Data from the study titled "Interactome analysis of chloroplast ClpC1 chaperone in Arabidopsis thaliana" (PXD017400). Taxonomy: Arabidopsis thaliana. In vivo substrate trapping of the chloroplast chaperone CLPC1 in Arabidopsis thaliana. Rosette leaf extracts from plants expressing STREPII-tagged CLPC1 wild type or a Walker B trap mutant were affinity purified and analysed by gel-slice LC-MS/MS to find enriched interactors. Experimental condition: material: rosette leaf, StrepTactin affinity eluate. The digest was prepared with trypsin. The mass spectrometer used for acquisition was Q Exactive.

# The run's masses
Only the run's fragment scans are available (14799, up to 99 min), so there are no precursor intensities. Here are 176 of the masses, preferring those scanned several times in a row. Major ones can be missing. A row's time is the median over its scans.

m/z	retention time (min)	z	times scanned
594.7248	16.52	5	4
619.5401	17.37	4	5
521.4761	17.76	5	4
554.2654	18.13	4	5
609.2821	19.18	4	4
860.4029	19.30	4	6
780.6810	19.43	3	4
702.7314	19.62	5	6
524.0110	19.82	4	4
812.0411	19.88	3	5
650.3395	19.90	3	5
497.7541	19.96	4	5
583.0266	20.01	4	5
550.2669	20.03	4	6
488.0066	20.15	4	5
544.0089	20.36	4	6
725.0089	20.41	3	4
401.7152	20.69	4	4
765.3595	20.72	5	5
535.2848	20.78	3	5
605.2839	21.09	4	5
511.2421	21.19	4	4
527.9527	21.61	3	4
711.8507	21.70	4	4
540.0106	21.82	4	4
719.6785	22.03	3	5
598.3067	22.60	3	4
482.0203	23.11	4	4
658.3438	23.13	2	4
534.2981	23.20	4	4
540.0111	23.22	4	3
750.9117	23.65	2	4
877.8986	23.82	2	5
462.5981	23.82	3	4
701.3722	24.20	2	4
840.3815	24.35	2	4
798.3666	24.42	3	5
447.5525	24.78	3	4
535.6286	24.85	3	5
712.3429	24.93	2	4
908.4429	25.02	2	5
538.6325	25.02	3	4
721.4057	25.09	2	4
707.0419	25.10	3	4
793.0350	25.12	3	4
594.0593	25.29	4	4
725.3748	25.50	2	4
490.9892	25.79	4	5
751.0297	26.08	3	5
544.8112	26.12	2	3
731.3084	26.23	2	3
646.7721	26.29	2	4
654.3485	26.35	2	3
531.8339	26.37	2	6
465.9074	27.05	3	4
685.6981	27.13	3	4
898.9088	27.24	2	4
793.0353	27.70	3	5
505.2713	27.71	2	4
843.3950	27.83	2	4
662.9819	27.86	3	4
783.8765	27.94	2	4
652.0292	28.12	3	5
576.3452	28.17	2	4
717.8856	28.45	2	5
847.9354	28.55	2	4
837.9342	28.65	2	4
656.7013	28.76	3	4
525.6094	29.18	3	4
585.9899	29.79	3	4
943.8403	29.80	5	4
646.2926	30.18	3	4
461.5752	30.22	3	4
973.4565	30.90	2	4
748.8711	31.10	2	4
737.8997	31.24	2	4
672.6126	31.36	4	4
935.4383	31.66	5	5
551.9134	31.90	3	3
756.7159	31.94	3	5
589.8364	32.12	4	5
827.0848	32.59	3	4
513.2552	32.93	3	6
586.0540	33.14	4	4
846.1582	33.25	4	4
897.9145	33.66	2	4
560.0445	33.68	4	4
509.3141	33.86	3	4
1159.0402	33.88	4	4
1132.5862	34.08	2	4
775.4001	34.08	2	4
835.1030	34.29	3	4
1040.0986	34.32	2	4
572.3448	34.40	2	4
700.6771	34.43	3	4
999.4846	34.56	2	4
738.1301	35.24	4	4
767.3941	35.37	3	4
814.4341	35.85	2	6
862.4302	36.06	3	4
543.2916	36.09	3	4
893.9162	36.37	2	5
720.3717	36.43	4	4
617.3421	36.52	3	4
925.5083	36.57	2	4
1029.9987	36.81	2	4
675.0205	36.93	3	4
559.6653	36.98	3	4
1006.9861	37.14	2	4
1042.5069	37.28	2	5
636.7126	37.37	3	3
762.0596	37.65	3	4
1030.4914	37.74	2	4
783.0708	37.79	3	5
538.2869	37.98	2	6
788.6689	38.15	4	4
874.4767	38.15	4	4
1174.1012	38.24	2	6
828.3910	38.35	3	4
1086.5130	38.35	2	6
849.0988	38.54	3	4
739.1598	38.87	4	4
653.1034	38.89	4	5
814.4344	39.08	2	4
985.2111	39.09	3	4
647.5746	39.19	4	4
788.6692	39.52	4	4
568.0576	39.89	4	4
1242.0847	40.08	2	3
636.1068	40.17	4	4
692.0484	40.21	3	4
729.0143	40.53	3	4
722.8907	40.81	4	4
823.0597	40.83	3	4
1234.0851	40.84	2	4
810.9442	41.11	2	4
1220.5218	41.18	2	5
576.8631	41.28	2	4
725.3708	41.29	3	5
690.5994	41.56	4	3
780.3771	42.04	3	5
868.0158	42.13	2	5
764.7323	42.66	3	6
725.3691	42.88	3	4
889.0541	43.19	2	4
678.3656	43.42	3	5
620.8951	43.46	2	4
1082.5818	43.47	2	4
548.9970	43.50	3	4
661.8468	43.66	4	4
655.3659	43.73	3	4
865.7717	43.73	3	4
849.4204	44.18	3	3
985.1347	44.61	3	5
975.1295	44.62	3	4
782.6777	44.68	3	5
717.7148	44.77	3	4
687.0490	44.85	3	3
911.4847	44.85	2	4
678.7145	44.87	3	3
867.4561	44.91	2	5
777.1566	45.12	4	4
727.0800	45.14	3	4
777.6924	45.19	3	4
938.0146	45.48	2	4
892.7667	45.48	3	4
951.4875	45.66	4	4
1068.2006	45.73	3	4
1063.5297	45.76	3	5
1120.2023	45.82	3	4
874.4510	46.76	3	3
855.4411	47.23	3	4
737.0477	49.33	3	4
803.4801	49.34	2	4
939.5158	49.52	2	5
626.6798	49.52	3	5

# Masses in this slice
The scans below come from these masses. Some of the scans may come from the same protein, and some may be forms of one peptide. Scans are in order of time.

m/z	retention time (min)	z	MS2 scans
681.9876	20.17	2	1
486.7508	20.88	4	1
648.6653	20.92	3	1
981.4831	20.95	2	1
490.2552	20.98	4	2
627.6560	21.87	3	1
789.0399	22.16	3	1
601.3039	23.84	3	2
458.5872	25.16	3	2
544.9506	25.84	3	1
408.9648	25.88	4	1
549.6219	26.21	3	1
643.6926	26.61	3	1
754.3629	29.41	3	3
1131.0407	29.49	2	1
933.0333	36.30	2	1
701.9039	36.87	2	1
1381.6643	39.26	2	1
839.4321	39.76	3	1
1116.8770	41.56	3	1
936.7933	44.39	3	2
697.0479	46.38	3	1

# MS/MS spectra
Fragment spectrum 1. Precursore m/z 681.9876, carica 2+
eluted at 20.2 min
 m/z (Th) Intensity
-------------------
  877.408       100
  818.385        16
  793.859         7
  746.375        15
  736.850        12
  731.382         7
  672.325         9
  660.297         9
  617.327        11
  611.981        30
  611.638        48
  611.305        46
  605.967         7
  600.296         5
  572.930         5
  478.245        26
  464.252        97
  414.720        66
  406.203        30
Assigned peaks: none made
Suggested sequence: unknown

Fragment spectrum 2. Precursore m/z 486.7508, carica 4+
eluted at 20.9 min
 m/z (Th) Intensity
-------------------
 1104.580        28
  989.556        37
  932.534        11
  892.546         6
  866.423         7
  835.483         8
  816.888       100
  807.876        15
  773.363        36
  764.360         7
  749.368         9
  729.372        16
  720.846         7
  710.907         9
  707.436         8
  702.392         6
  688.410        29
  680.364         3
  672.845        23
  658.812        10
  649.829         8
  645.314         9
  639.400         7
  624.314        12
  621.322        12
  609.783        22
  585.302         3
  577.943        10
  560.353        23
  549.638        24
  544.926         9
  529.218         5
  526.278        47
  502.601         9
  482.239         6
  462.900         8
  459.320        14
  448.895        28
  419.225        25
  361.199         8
Assigned peaks: 482.239 -> prec-H2O++++; 544.926 -> y(16)+++; 560.353 -> y(5)+; 577.943 -> y(17)+++; 621.322 -> y(12)++; 649.829 -> y(13)++; 688.410 -> y(7)+; 720.846 -> y(14)-H2O++; 764.360 -> y(15)-H2O++; 773.363 -> y(15)++; 807.876 -> y(16)-H2O++; 816.888 -> y(16)++; 835.483 -> y(8)+; 866.423 -> y(17)++; 932.534 -> y(9)+; 989.556 -> y(10)+; 1104.580 -> y(11)+
Suggested sequence: IVVSSC[+57.0215]GHDGPFGATGVKR, probability 99%
Protein: Thiamine thiazole synthase, chloroplastic (THI1, Q38814)

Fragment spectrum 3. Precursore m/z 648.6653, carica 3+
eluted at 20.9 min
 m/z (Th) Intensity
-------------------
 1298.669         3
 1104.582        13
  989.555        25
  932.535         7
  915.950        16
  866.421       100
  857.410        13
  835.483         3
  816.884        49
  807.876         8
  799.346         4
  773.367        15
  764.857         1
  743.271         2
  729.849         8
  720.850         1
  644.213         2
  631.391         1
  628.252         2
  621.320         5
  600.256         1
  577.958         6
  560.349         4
The same neutral mass as scan 2, at another charge and at about the same time. Shared peaks include scan 2's y(8)+, y(9)+, y(10)+, y(11)+, y(12)++, y(15)++, y(16)++ and y(17)++.
Assigned peaks: 560.349 -> y(5)+; 621.320 -> y(12)++; 631.391 -> y(6)+; 720.850 -> y(14)-H2O++; 729.849 -> y(14)++; 764.857 -> y(15)-NH3++; 773.367 -> y(15)++; 807.876 -> y(16)-H2O++; 816.884 -> y(16)++; 835.483 -> y(8)+; 857.410 -> y(17)-H2O++; 866.421 -> y(17)++; 915.950 -> y(18)++; 932.535 -> y(9)+; 989.555 -> y(10)+; 1104.582 -> y(11)+; 1298.669 -> y(13)+
Suggested sequence: IVVSSC[+57.0215]GHDGPFGATGVKR, probability 99%
Protein: Thiamine thiazole synthase, chloroplastic (THI1, Q38814)

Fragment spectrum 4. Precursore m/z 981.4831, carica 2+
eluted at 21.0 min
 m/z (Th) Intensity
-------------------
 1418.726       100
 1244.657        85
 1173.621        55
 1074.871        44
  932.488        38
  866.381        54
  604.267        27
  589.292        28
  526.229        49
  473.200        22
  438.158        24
Assigned peaks: 473.200 -> b(5)+; 526.229 -> b(6)-H2O+; 589.292 -> y(5)+; 932.488 -> y(8)+; 1173.621 -> y(10)+; 1244.657 -> y(11)+; 1418.726 -> y(13)+
Suggested sequence: [+42.0106]-ATNGSASSAQLSQKEADVR, probability 90%
Protein: Small ribosomal subunit protein uS2z (RPSaA, Q08682)

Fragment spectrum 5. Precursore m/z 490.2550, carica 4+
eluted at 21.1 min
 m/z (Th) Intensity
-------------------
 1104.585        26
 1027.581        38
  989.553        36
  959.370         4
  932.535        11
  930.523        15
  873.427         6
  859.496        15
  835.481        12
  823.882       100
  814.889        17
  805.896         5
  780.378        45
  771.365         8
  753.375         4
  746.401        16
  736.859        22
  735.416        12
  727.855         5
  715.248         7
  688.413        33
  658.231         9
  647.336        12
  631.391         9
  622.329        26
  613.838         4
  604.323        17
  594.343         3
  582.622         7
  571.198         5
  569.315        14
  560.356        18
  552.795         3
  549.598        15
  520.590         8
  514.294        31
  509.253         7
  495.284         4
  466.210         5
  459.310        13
Against scan 2, the neutral mass is about 14.02 Da heavier. Shared peaks include that scan's y(5)+, y(7)+, y(8)+, y(9)+, y(10)+ and y(11)+. Shifted by that mass, divided by the ion's charge: that scan's y(15)++ to 780.378, y(16)++ to 823.882, y(16)+++ to 549.598, y(17)++ to 873.427, y(17)+++ to 582.622.
Assigned peaks: 459.310 -> y(4)+; 495.284 -> y(10)++; 520.590 -> y(15)+++; 549.598 -> y(16)+++; 552.795 -> y(11)++; 560.356 -> y(5)+; 582.622 -> y(17)+++; 631.391 -> y(6)+; 688.413 -> y(7)+; 727.855 -> y(14)-H2O++; 736.859 -> y(14)++; 771.365 -> y(15)-H2O++; 780.378 -> y(15)++; 814.889 -> y(16)-H2O++; 823.882 -> y(16)++; 835.481 -> y(8)+; 873.427 -> y(17)++; 932.535 -> y(9)+; 989.553 -> y(10)+; 1104.585 -> y(11)+
Suggested sequence: IVVSSC[+71.0371]GHDGPFGATGVKR, probability 70%
Protein: Thiamine thiazole synthase, chloroplastic (THI1, Q38814), if the peptide is right

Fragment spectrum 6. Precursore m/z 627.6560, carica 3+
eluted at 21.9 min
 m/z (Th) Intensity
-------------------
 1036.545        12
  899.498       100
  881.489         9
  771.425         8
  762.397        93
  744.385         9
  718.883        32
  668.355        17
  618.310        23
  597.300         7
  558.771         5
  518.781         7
Assigned peaks: 518.781 -> y(9)++; 668.355 -> y(12)++; 718.883 -> y(13)++; 762.397 -> y(14)++; 881.489 -> y(8)-H2O+; 899.498 -> y(8)+
Suggested sequence: GSNVSTVAEHPQGEILSR, probability 90%
Protein: Protein MEI2-like 4 (ML4, Q9LYN7)

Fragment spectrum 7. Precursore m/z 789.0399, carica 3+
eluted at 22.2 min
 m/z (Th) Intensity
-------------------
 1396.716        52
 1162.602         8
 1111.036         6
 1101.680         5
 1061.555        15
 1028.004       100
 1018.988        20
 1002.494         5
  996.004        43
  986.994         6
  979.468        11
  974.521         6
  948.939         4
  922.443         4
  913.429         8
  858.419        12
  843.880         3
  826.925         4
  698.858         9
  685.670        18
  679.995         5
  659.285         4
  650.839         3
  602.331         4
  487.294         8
Assigned peaks: 487.294 -> y(4)+; 685.670 -> y(19)+++; 698.858 -> y(13)++; 858.419 -> y(16)++; 922.443 -> y(17)++; 974.521 -> y(9)+; 979.468 -> y(18)++; 1018.988 -> y(19)-H2O++; 1028.004 -> y(19)++; 1061.555 -> y(10)+; 1162.602 -> y(11)+; 1396.716 -> y(13)+
Suggested sequence: YM[+15.9949]PNQAM[+15.9949]TPHTSGTTIDAQLR, probability 99%
Protein: Formate dehydrogenase, chloroplastic/mitochondrial (FDH1, Q9S7E4)

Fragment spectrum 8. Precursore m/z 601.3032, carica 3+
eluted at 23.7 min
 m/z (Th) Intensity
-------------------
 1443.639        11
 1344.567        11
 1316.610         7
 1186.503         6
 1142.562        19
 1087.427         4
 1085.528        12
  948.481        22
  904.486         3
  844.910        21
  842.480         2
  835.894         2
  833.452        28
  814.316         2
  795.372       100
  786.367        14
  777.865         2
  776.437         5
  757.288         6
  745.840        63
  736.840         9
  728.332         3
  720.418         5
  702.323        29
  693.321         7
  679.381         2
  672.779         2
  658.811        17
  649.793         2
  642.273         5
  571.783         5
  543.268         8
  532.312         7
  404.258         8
Compared with scan 3, this peptide measures about 142.09 Da lighter. Shifted by that mass, divided by the ion's charge: that scan's y(14)++ to 658.811 (y(13)++ here), y(15)++ to 702.323 (y(14)++ here), y(16)++ to 745.840 (y(15)++ here), y(17)++ to 795.372 (y(16)++ here), y(18)++ to 844.910 (y(17)++ here).
Assigned peaks: 404.258 -> y(4)+; 532.312 -> y(6)+; 543.268 -> y(11)++; 571.783 -> y(12)++; 649.793 -> y(13)-H2O++; 658.811 -> y(13)++; 679.381 -> y(7)+; 693.321 -> y(14)-H2O++; 702.323 -> y(14)++; 736.840 -> y(15)-H2O++; 745.840 -> y(15)++; 776.437 -> y(8)+; 786.367 -> y(16)-H2O++; 795.372 -> y(16)++; 833.452 -> y(9)+; 835.894 -> y(17)-H2O++; 844.910 -> y(17)++; 948.481 -> y(10)+; 1085.528 -> y(11)+; 1142.562 -> y(12)+; 1316.610 -> y(13)+
Suggested sequence: IVVSSC[+71.0371]GHDGPFGATGVK, probability 90%
Protein: Thiamine thiazole synthase, chloroplastic (THI1, Q38814)

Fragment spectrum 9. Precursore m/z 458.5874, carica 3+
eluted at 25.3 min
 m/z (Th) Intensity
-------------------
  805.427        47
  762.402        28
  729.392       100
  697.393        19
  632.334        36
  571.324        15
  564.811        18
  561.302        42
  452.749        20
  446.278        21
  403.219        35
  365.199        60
Assigned peaks: 365.199 -> y(7)++; 446.278 -> y(4)+; 561.302 -> y(5)+; 632.334 -> y(6)+; 729.392 -> y(7)+
Suggested sequence: FVDIGIPAN[+0.9840]NKGK, probability 75%; alternatively FVDIGIPANN[+0.9840]KGK, probability 10%
Same sequence; the site is what is uncertain.
Protein: Small ribosomal subunit protein uS2z (RPSaA, Q08682) (or a close relative)

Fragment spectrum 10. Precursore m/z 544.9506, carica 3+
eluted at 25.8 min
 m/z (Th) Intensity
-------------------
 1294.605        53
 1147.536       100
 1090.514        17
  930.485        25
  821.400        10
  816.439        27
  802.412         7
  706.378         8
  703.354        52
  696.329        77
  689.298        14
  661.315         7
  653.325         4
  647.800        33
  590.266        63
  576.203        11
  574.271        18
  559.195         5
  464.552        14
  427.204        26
Assigned peaks: 427.204 -> y(3)+; 464.552 -> y(11)+++; 574.271 -> y(9)++; 590.266 -> y(4)+; 647.800 -> y(10)++; 696.329 -> y(11)++; 703.354 -> b(6)+; 816.439 -> y(6)+; 930.485 -> b(8)+; 1090.514 -> y(8)+; 1147.536 -> y(9)+; 1294.605 -> y(10)+
Suggested sequence: LKPFGC[+57.0215]NLLYHDR, probability 99%
Protein: Formate dehydrogenase, chloroplastic/mitochondrial (FDH1, Q9S7E4)

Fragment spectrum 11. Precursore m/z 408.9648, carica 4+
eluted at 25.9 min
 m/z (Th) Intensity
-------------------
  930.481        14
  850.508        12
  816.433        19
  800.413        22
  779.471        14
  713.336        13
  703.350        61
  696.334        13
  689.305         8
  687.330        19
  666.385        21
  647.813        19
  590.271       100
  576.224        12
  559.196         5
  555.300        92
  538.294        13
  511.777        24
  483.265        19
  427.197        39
The same neutral mass as scan 10, in a different charge state and at about the same time. Recurring here: scan 10's b(6)+, b(8)+, y(3)+, y(4)+, y(6)+, y(10)++ and y(11)++.
Assigned peaks: 427.197 -> y(3)+; 576.224 -> internal PFGC[+57.0215]N; 590.271 -> y(4)+; 647.813 -> y(10)++; 687.330 -> y(11)-H2O++; 689.305 -> internal PFGC[+57.0215]NL; 696.334 -> y(11)++; 703.350 -> b(6)+; 816.433 -> y(6)+; 930.481 -> b(8)+
Suggested sequence: LKPFGC[+57.0215]NLLYHDR, probability 99%
Protein: Formate dehydrogenase, chloroplastic/mitochondrial (FDH1, Q9S7E4)

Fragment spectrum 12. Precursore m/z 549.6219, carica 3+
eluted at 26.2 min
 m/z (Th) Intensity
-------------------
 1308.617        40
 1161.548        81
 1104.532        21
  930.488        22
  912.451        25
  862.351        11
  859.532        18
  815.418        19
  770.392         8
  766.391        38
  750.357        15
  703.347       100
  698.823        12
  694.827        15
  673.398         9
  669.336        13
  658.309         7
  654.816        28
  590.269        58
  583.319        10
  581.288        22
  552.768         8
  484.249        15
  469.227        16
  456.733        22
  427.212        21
Against scan 10, the neutral mass is about 14.01 Da heavier. Shared peaks include scan 10's y(3)+ and y(4)+. Moved by the same mass, divided by the ion's charge: that scan's y(8)+ to 1104.532, y(9)+ to 1161.548, y(9)++ to 581.288, y(10)+ to 1308.617, y(10)++ to 654.816.
Assigned peaks: 427.212 -> y(3)+; 456.733 -> y(7)-H2O++; 469.227 -> y(11)+++; 552.768 -> y(8)++; 581.288 -> y(9)++; 590.269 -> y(4)+; 654.816 -> y(10)++; 694.827 -> y(11)-NH3++; 703.347 -> y(5)+; 930.488 -> y(7)+; 1104.532 -> y(8)+; 1161.548 -> y(9)+; 1308.617 -> y(10)+
Suggested sequence: LKPFGC[+71.0371]NLLYHDR, probability 90%
Protein: Formate dehydrogenase, chloroplastic/mitochondrial (FDH1, Q9S7E4)

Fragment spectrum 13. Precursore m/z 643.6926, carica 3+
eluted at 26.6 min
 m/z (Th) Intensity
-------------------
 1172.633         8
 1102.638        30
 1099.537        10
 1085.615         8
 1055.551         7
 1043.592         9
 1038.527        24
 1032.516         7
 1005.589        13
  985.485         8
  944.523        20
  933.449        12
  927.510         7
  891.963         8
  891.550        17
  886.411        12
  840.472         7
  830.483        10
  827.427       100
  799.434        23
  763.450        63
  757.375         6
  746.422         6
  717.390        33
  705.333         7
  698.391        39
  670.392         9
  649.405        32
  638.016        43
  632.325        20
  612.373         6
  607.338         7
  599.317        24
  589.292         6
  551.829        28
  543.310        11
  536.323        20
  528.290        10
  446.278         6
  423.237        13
Assigned peaks: 423.237 -> y(3)+; 446.278 -> y(7)++; 536.323 -> y(4)+; 543.310 -> y(9)-NH3++; 551.829 -> y(9)++; 599.317 -> b(5)+; 607.338 -> y(10)-H2O++; 632.325 -> b(11)-NH3++; 638.016 -> prec-NH3+++; 649.405 -> y(5)+; 670.392 -> a(6)+; 698.391 -> b(6)+; 746.422 -> y(6)-NH3+; 763.450 -> y(6)+; 799.434 -> a(7)+; 827.427 -> b(7)+; 891.550 -> y(7)+; 1005.589 -> y(8)+; 1038.527 -> b(9)+; 1085.615 -> y(9)-NH3+; 1102.638 -> y(9)+
Suggested sequence: ERIEAVEPNKNLITFR, probability 99%
Protein: MLP-like protein 28 (MLP28, Q9SSK9)

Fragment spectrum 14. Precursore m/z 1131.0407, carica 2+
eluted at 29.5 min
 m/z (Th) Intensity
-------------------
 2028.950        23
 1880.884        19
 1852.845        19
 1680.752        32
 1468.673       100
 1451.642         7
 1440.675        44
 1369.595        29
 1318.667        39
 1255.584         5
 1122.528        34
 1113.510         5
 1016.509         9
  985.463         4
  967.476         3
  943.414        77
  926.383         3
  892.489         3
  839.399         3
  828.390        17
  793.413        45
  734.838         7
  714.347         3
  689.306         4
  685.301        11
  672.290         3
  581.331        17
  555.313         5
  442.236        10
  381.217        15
Assigned peaks: 381.217 -> y(3)+; 581.331 -> y(5)+; 685.301 -> b(12)++; 734.838 -> b(13)++; 793.413 -> y(7)+; 828.390 -> b(7)+; 839.399 -> y(15)++; 892.489 -> y(8)+; 926.383 -> b(8)-NH3+; 943.414 -> b(8)+; 1016.509 -> y(18)++; 1122.528 -> prec-NH3++; 1318.667 -> y(12)+; 1369.595 -> b(12)+; 1440.675 -> a(13)+; 1451.642 -> b(13)-NH3+; 1468.673 -> b(13)+; 1680.752 -> b(15)+; 1880.884 -> b(17)+
Suggested sequence: NDVVREDDPTNNVPDSIFSK, probability 90%
Protein: Phenylalanine--tRNA ligase, chloroplastic/mitochondrial (At3g58140, Q94K73)

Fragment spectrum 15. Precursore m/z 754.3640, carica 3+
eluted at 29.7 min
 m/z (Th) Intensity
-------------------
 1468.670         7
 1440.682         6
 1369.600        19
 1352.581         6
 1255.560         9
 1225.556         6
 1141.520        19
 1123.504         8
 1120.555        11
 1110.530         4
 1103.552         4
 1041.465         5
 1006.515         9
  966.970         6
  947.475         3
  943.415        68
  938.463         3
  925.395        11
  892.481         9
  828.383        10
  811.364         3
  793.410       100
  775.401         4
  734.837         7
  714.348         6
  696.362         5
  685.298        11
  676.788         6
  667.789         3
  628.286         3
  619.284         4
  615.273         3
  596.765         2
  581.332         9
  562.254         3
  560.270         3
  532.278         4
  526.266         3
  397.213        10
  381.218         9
Same neutral mass as scan 14, in a different charge state and at about the same time. The peaks in common include that scan's b(12)+, b(12)++, b(13)+, b(13)++, y(3)+, y(5)+, y(7)+ and y(8)+.
Assigned peaks: 381.218 -> y(3)+; 397.213 -> y(7)++; 526.266 -> internal PTNNV; 560.270 -> internal PDSIF; 562.254 -> b(10)-H2O++; 581.332 -> y(5)+; 619.284 -> b(11)-H2O++; 628.286 -> b(11)++; 676.788 -> b(12)-NH3++; 685.298 -> b(12)++; 696.362 -> y(6)+; 734.837 -> b(13)++; 775.401 -> y(7)-H2O+; 793.410 -> y(7)+; 811.364 -> b(7)-NH3+; 828.383 -> b(7)+; 892.481 -> y(8)+; 925.395 -> b(8)-H2O+; 943.415 -> b(8)+; 966.970 -> y(17)++; 1006.515 -> y(9)+; 1103.552 -> y(10)-NH3+; 1120.555 -> y(10)+; 1123.504 -> b(10)-H2O+; 1141.520 -> b(10)+; 1255.560 -> b(11)+; 1352.581 -> b(12)-NH3+; 1369.600 -> b(12)+; 1440.682 -> a(13)+; 1468.670 -> b(13)+
Suggested sequence: NDVVREDDPTNNVPDSIFSK, probability 99%
Protein: Phenylalanine--tRNA ligase, chloroplastic/mitochondrial (At3g58140, Q94K73)

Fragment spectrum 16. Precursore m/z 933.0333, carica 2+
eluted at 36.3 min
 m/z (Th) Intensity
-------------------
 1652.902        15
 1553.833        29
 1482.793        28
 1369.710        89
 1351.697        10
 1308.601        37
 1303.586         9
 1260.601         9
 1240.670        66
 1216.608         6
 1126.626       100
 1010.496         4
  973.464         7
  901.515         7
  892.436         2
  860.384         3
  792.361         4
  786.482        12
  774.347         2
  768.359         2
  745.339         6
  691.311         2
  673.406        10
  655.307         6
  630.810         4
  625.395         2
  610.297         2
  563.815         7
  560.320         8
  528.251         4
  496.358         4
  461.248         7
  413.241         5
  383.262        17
Assigned peaks: 383.262 -> b(4)+; 413.241 -> internal VAIE; 461.248 -> y(4)+; 560.320 -> y(5)+; 563.815 -> y(10)++; 625.395 -> b(6)+; 673.406 -> y(6)+; 786.482 -> y(7)+; 901.515 -> y(8)+; 1126.626 -> y(10)+; 1240.670 -> y(11)+; 1351.697 -> y(12)-H2O+; 1369.710 -> y(12)+; 1482.793 -> y(13)+; 1553.833 -> y(14)+; 1652.902 -> y(15)+
Suggested sequence: VIVAIENPQDIIVQSAR, probability 99%
Protein: Small ribosomal subunit protein uS2z (RPSaA, Q08682)

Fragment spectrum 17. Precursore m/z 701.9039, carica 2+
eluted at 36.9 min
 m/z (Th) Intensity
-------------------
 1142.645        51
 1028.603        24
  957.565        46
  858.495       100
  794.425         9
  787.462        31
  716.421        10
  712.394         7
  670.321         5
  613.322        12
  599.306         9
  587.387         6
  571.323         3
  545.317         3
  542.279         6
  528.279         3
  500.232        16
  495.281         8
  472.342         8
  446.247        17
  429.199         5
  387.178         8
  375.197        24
Assigned peaks: 375.197 -> b(3)+; 429.199 -> internal AEDL; 446.247 -> b(4)+; 472.342 -> y(4)+; 528.279 -> b(5)-NH3+; 545.317 -> b(5)+; 587.387 -> y(5)+; 716.421 -> y(6)+; 787.462 -> y(7)+; 858.495 -> y(8)+; 957.565 -> y(9)+; 1028.603 -> y(10)+; 1142.645 -> y(11)+
Suggested sequence: LFNAVAAEDLIVK, probability 99%
Protein: Thiamine thiazole synthase, chloroplastic (THI1, Q38814)

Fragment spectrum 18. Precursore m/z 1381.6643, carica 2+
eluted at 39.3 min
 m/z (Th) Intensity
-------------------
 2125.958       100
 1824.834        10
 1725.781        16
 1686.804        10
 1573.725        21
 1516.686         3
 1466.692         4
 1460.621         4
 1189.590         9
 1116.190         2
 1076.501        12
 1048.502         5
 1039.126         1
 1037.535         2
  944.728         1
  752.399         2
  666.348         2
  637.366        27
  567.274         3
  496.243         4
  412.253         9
Assigned peaks: 412.253 -> y(4)+; 496.243 -> b(5)+; 567.274 -> b(6)+; 637.366 -> y(6)+; 666.348 -> b(7)+; 752.399 -> y(7)+; 1037.535 -> y(9)+; 1048.502 -> a(11)+; 1076.501 -> b(11)+; 1189.590 -> b(12)+; 1466.692 -> b(15)+; 1516.686 -> y(14)+; 1573.725 -> y(15)+; 1686.804 -> y(16)+; 1725.781 -> b(18)+; 1824.834 -> b(19)+; 2125.958 -> b(21)+
Suggested sequence: [-17.0265]-QAVVDAVESGHIGGYSGDVWDPQPAPK, probability 90%
Protein: Formate dehydrogenase, chloroplastic/mitochondrial (FDH1, Q9S7E4)

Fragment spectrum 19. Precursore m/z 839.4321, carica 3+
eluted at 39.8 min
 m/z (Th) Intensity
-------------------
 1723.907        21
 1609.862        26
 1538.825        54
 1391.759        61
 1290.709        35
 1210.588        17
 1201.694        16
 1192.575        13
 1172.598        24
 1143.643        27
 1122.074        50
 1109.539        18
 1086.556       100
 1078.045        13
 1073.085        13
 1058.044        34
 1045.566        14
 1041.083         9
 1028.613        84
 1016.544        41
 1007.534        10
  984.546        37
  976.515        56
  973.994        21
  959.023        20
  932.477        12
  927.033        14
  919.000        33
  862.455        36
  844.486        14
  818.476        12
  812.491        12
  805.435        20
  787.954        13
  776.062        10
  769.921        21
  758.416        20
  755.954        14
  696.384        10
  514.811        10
Assigned peaks: 514.811 -> y(9)++; 696.384 -> y(12)++; 769.921 -> y(13)++; 805.435 -> y(14)++; 818.476 -> y(7)+; 862.455 -> y(15)++; 919.000 -> y(16)++; 976.515 -> y(17)++; 1028.613 -> y(9)+; 1058.044 -> y(18)++; 1078.045 -> y(19)-NH3++; 1086.556 -> y(19)++; 1122.074 -> y(20)++; 1143.643 -> y(10)+; 1172.598 -> y(21)++; 1290.709 -> y(11)+; 1391.759 -> y(12)+; 1538.825 -> y(13)+; 1609.862 -> y(14)+; 1723.907 -> y(15)+
Suggested sequence: ATTAGYDLNAFTFDPIKESIVSR, probability 99%
Protein: Thiamine thiazole synthase, chloroplastic (THI1, Q38814)

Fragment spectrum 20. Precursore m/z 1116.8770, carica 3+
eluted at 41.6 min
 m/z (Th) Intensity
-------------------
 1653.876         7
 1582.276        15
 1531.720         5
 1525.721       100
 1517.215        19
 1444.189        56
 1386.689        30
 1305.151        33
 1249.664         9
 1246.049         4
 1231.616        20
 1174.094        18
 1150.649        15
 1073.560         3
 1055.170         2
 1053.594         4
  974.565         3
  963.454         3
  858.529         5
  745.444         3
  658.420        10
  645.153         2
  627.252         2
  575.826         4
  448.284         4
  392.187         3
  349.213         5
Assigned peaks: 349.213 -> y(3)+; 448.284 -> y(4)+; 658.420 -> y(6)+; 745.444 -> y(7)+; 858.529 -> y(8)+; 1073.560 -> y(18)++; 1174.094 -> y(20)++; 1231.616 -> y(21)++; 1246.049 -> b(20)++; 1249.664 -> y(11)+; 1305.151 -> y(22)++; 1386.689 -> y(23)++; 1444.189 -> y(24)++; 1517.215 -> y(25)-NH3++; 1525.721 -> y(25)++; 1582.276 -> y(26)++; 1653.876 -> y(14)+
Suggested sequence: NAIYDYFDSNYSNKFEKFEDLSPIVTTK, probability 99%
Protein: Phenylalanine--tRNA ligase, chloroplastic/mitochondrial (At3g58140, Q94K73)

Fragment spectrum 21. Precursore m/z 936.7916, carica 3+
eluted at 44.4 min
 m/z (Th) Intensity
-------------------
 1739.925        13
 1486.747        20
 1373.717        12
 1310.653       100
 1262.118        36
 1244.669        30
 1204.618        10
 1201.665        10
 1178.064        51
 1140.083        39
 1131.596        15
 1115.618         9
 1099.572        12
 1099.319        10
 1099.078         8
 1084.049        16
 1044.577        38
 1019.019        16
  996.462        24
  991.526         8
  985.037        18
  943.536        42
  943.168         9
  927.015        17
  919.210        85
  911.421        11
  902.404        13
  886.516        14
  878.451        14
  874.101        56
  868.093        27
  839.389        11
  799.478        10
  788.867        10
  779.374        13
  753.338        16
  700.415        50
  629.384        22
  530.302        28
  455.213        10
Assigned peaks: 455.213 -> internal PDEL; 530.302 -> y(5)+; 629.384 -> y(6)+; 700.415 -> y(7)+; 799.478 -> y(8)+; 874.101 -> y(25)+++; 886.516 -> y(9)+; 943.536 -> y(10)+; 996.462 -> b(19)-H2O++; 1019.019 -> y(20)++; 1044.577 -> y(11)+; 1115.618 -> y(12)+; 1140.083 -> y(22)++; 1204.618 -> y(23)++; 1244.669 -> y(13)+; 1262.118 -> y(24)++; 1310.653 -> y(25)++; 1373.717 -> y(14)+
Suggested sequence: TSPDELEDAVQHLEEATGSVAVGQIGR, probability 90%
Protein: CRM domain-containing protein (AN1_LOCUS20767, A0A654FWU6)

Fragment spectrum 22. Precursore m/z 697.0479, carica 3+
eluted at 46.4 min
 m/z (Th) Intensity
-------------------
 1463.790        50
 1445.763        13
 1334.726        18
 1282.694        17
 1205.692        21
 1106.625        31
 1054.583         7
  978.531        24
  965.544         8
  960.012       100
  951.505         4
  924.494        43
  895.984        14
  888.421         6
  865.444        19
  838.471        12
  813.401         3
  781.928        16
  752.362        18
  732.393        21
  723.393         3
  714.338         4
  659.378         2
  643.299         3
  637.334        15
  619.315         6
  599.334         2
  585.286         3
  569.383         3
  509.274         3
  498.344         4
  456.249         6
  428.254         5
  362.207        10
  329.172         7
Assigned peaks: 362.207 -> y(3)+; 509.274 -> y(4)+; 637.334 -> y(5)+; 723.393 -> y(12)-H2O++; 732.393 -> y(12)++; 752.362 -> y(6)+; 781.928 -> y(13)++; 838.471 -> y(14)++; 865.444 -> y(7)+; 895.984 -> y(15)++; 924.494 -> y(16)++; 951.505 -> y(17)-NH3++; 960.012 -> y(17)++; 978.531 -> y(8)+; 1106.625 -> y(9)+; 1205.692 -> y(10)+; 1334.726 -> y(11)+; 1445.763 -> y(12)-H2O+; 1463.790 -> y(12)+
Suggested sequence: GIAGDLVEEVKLIDQFTNK, probability 99%
Protein: Phenylalanine--tRNA ligase, chloroplastic/mitochondrial (At3g58140, Q94K73)

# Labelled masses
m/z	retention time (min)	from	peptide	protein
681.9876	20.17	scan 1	not assigned	-
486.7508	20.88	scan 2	IVVSSC[+57.0215]GHDGPFGATGVKR	THI1
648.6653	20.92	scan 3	IVVSSC[+57.0215]GHDGPFGATGVKR	THI1
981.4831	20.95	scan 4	[+42.0106]-ATNGSASSAQLSQKEADVR	RPSaA
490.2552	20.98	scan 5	IVVSSC[+71.0371]GHDGPFGATGVKR (uncertain)	THI1, if the peptide is right
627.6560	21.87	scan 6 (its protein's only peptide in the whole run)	GSNVSTVAEHPQGEILSR	ML4 (rests on one peptide)
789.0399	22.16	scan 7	YM[+15.9949]PNQAM[+15.9949]TPHTSGTTIDAQLR	FDH1
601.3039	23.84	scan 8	IVVSSC[+71.0371]GHDGPFGATGVK	THI1
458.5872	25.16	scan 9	FVDIGIPAN[+0.9840]NKGK (site uncertain)	RPSaA (or a close relative)
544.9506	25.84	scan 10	LKPFGC[+57.0215]NLLYHDR	FDH1
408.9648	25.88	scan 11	LKPFGC[+57.0215]NLLYHDR	FDH1
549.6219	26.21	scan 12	LKPFGC[+71.0371]NLLYHDR	FDH1
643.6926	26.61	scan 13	ERIEAVEPNKNLITFR	MLP28
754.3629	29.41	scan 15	NDVVREDDPTNNVPDSIFSK	At3g58140
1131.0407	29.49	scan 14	NDVVREDDPTNNVPDSIFSK	At3g58140
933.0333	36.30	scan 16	VIVAIENPQDIIVQSAR	RPSaA
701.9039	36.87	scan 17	LFNAVAAEDLIVK	THI1
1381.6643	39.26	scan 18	[-17.0265]-QAVVDAVESGHIGGYSGDVWDPQPAPK	FDH1
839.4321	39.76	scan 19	ATTAGYDLNAFTFDPIKESIVSR	THI1
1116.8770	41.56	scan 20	NAIYDYFDSNYSNKFEKFEDLSPIVTTK	At3g58140
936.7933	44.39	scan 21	TSPDELEDAVQHLEEATGSVAVGQIGR	CRM domain-containing protein (A0A654FWU6)
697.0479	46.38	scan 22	GIAGDLVEEVKLIDQFTNK	At3g58140

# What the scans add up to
- Scans 2, 3, 8, 17 and 19: 4 peptides of Thiamine thiazole synthase, chloroplastic (THI1, Q38814). These scans cover residues 46-68, 181-193 and 226-244 of its 349 residues. Scan 5 may belong here too.
- Scans 4, 9 and 16: 3 peptides of Small ribosomal subunit protein uS2z (RPSaA, Q08682). These scans cover residues 2-20, 68-84 and 160-172 of its 298 residues. 1 of the peptides could also come from a close relative.
- Scans 7, 10, 11, 12 and 18: 3 peptides of Formate dehydrogenase, chloroplastic/mitochondrial (FDH1, Q9S7E4). These scans cover residues 216-228, 297-323 and 329-349 of its 384 residues.
- Scans 14, 15, 20 and 22: 3 peptides of Phenylalanine--tRNA ligase, chloroplastic/mitochondrial (At3g58140, Q94K73). These scans cover residues 65-84, 102-129 and 366-384 of its 429 residues.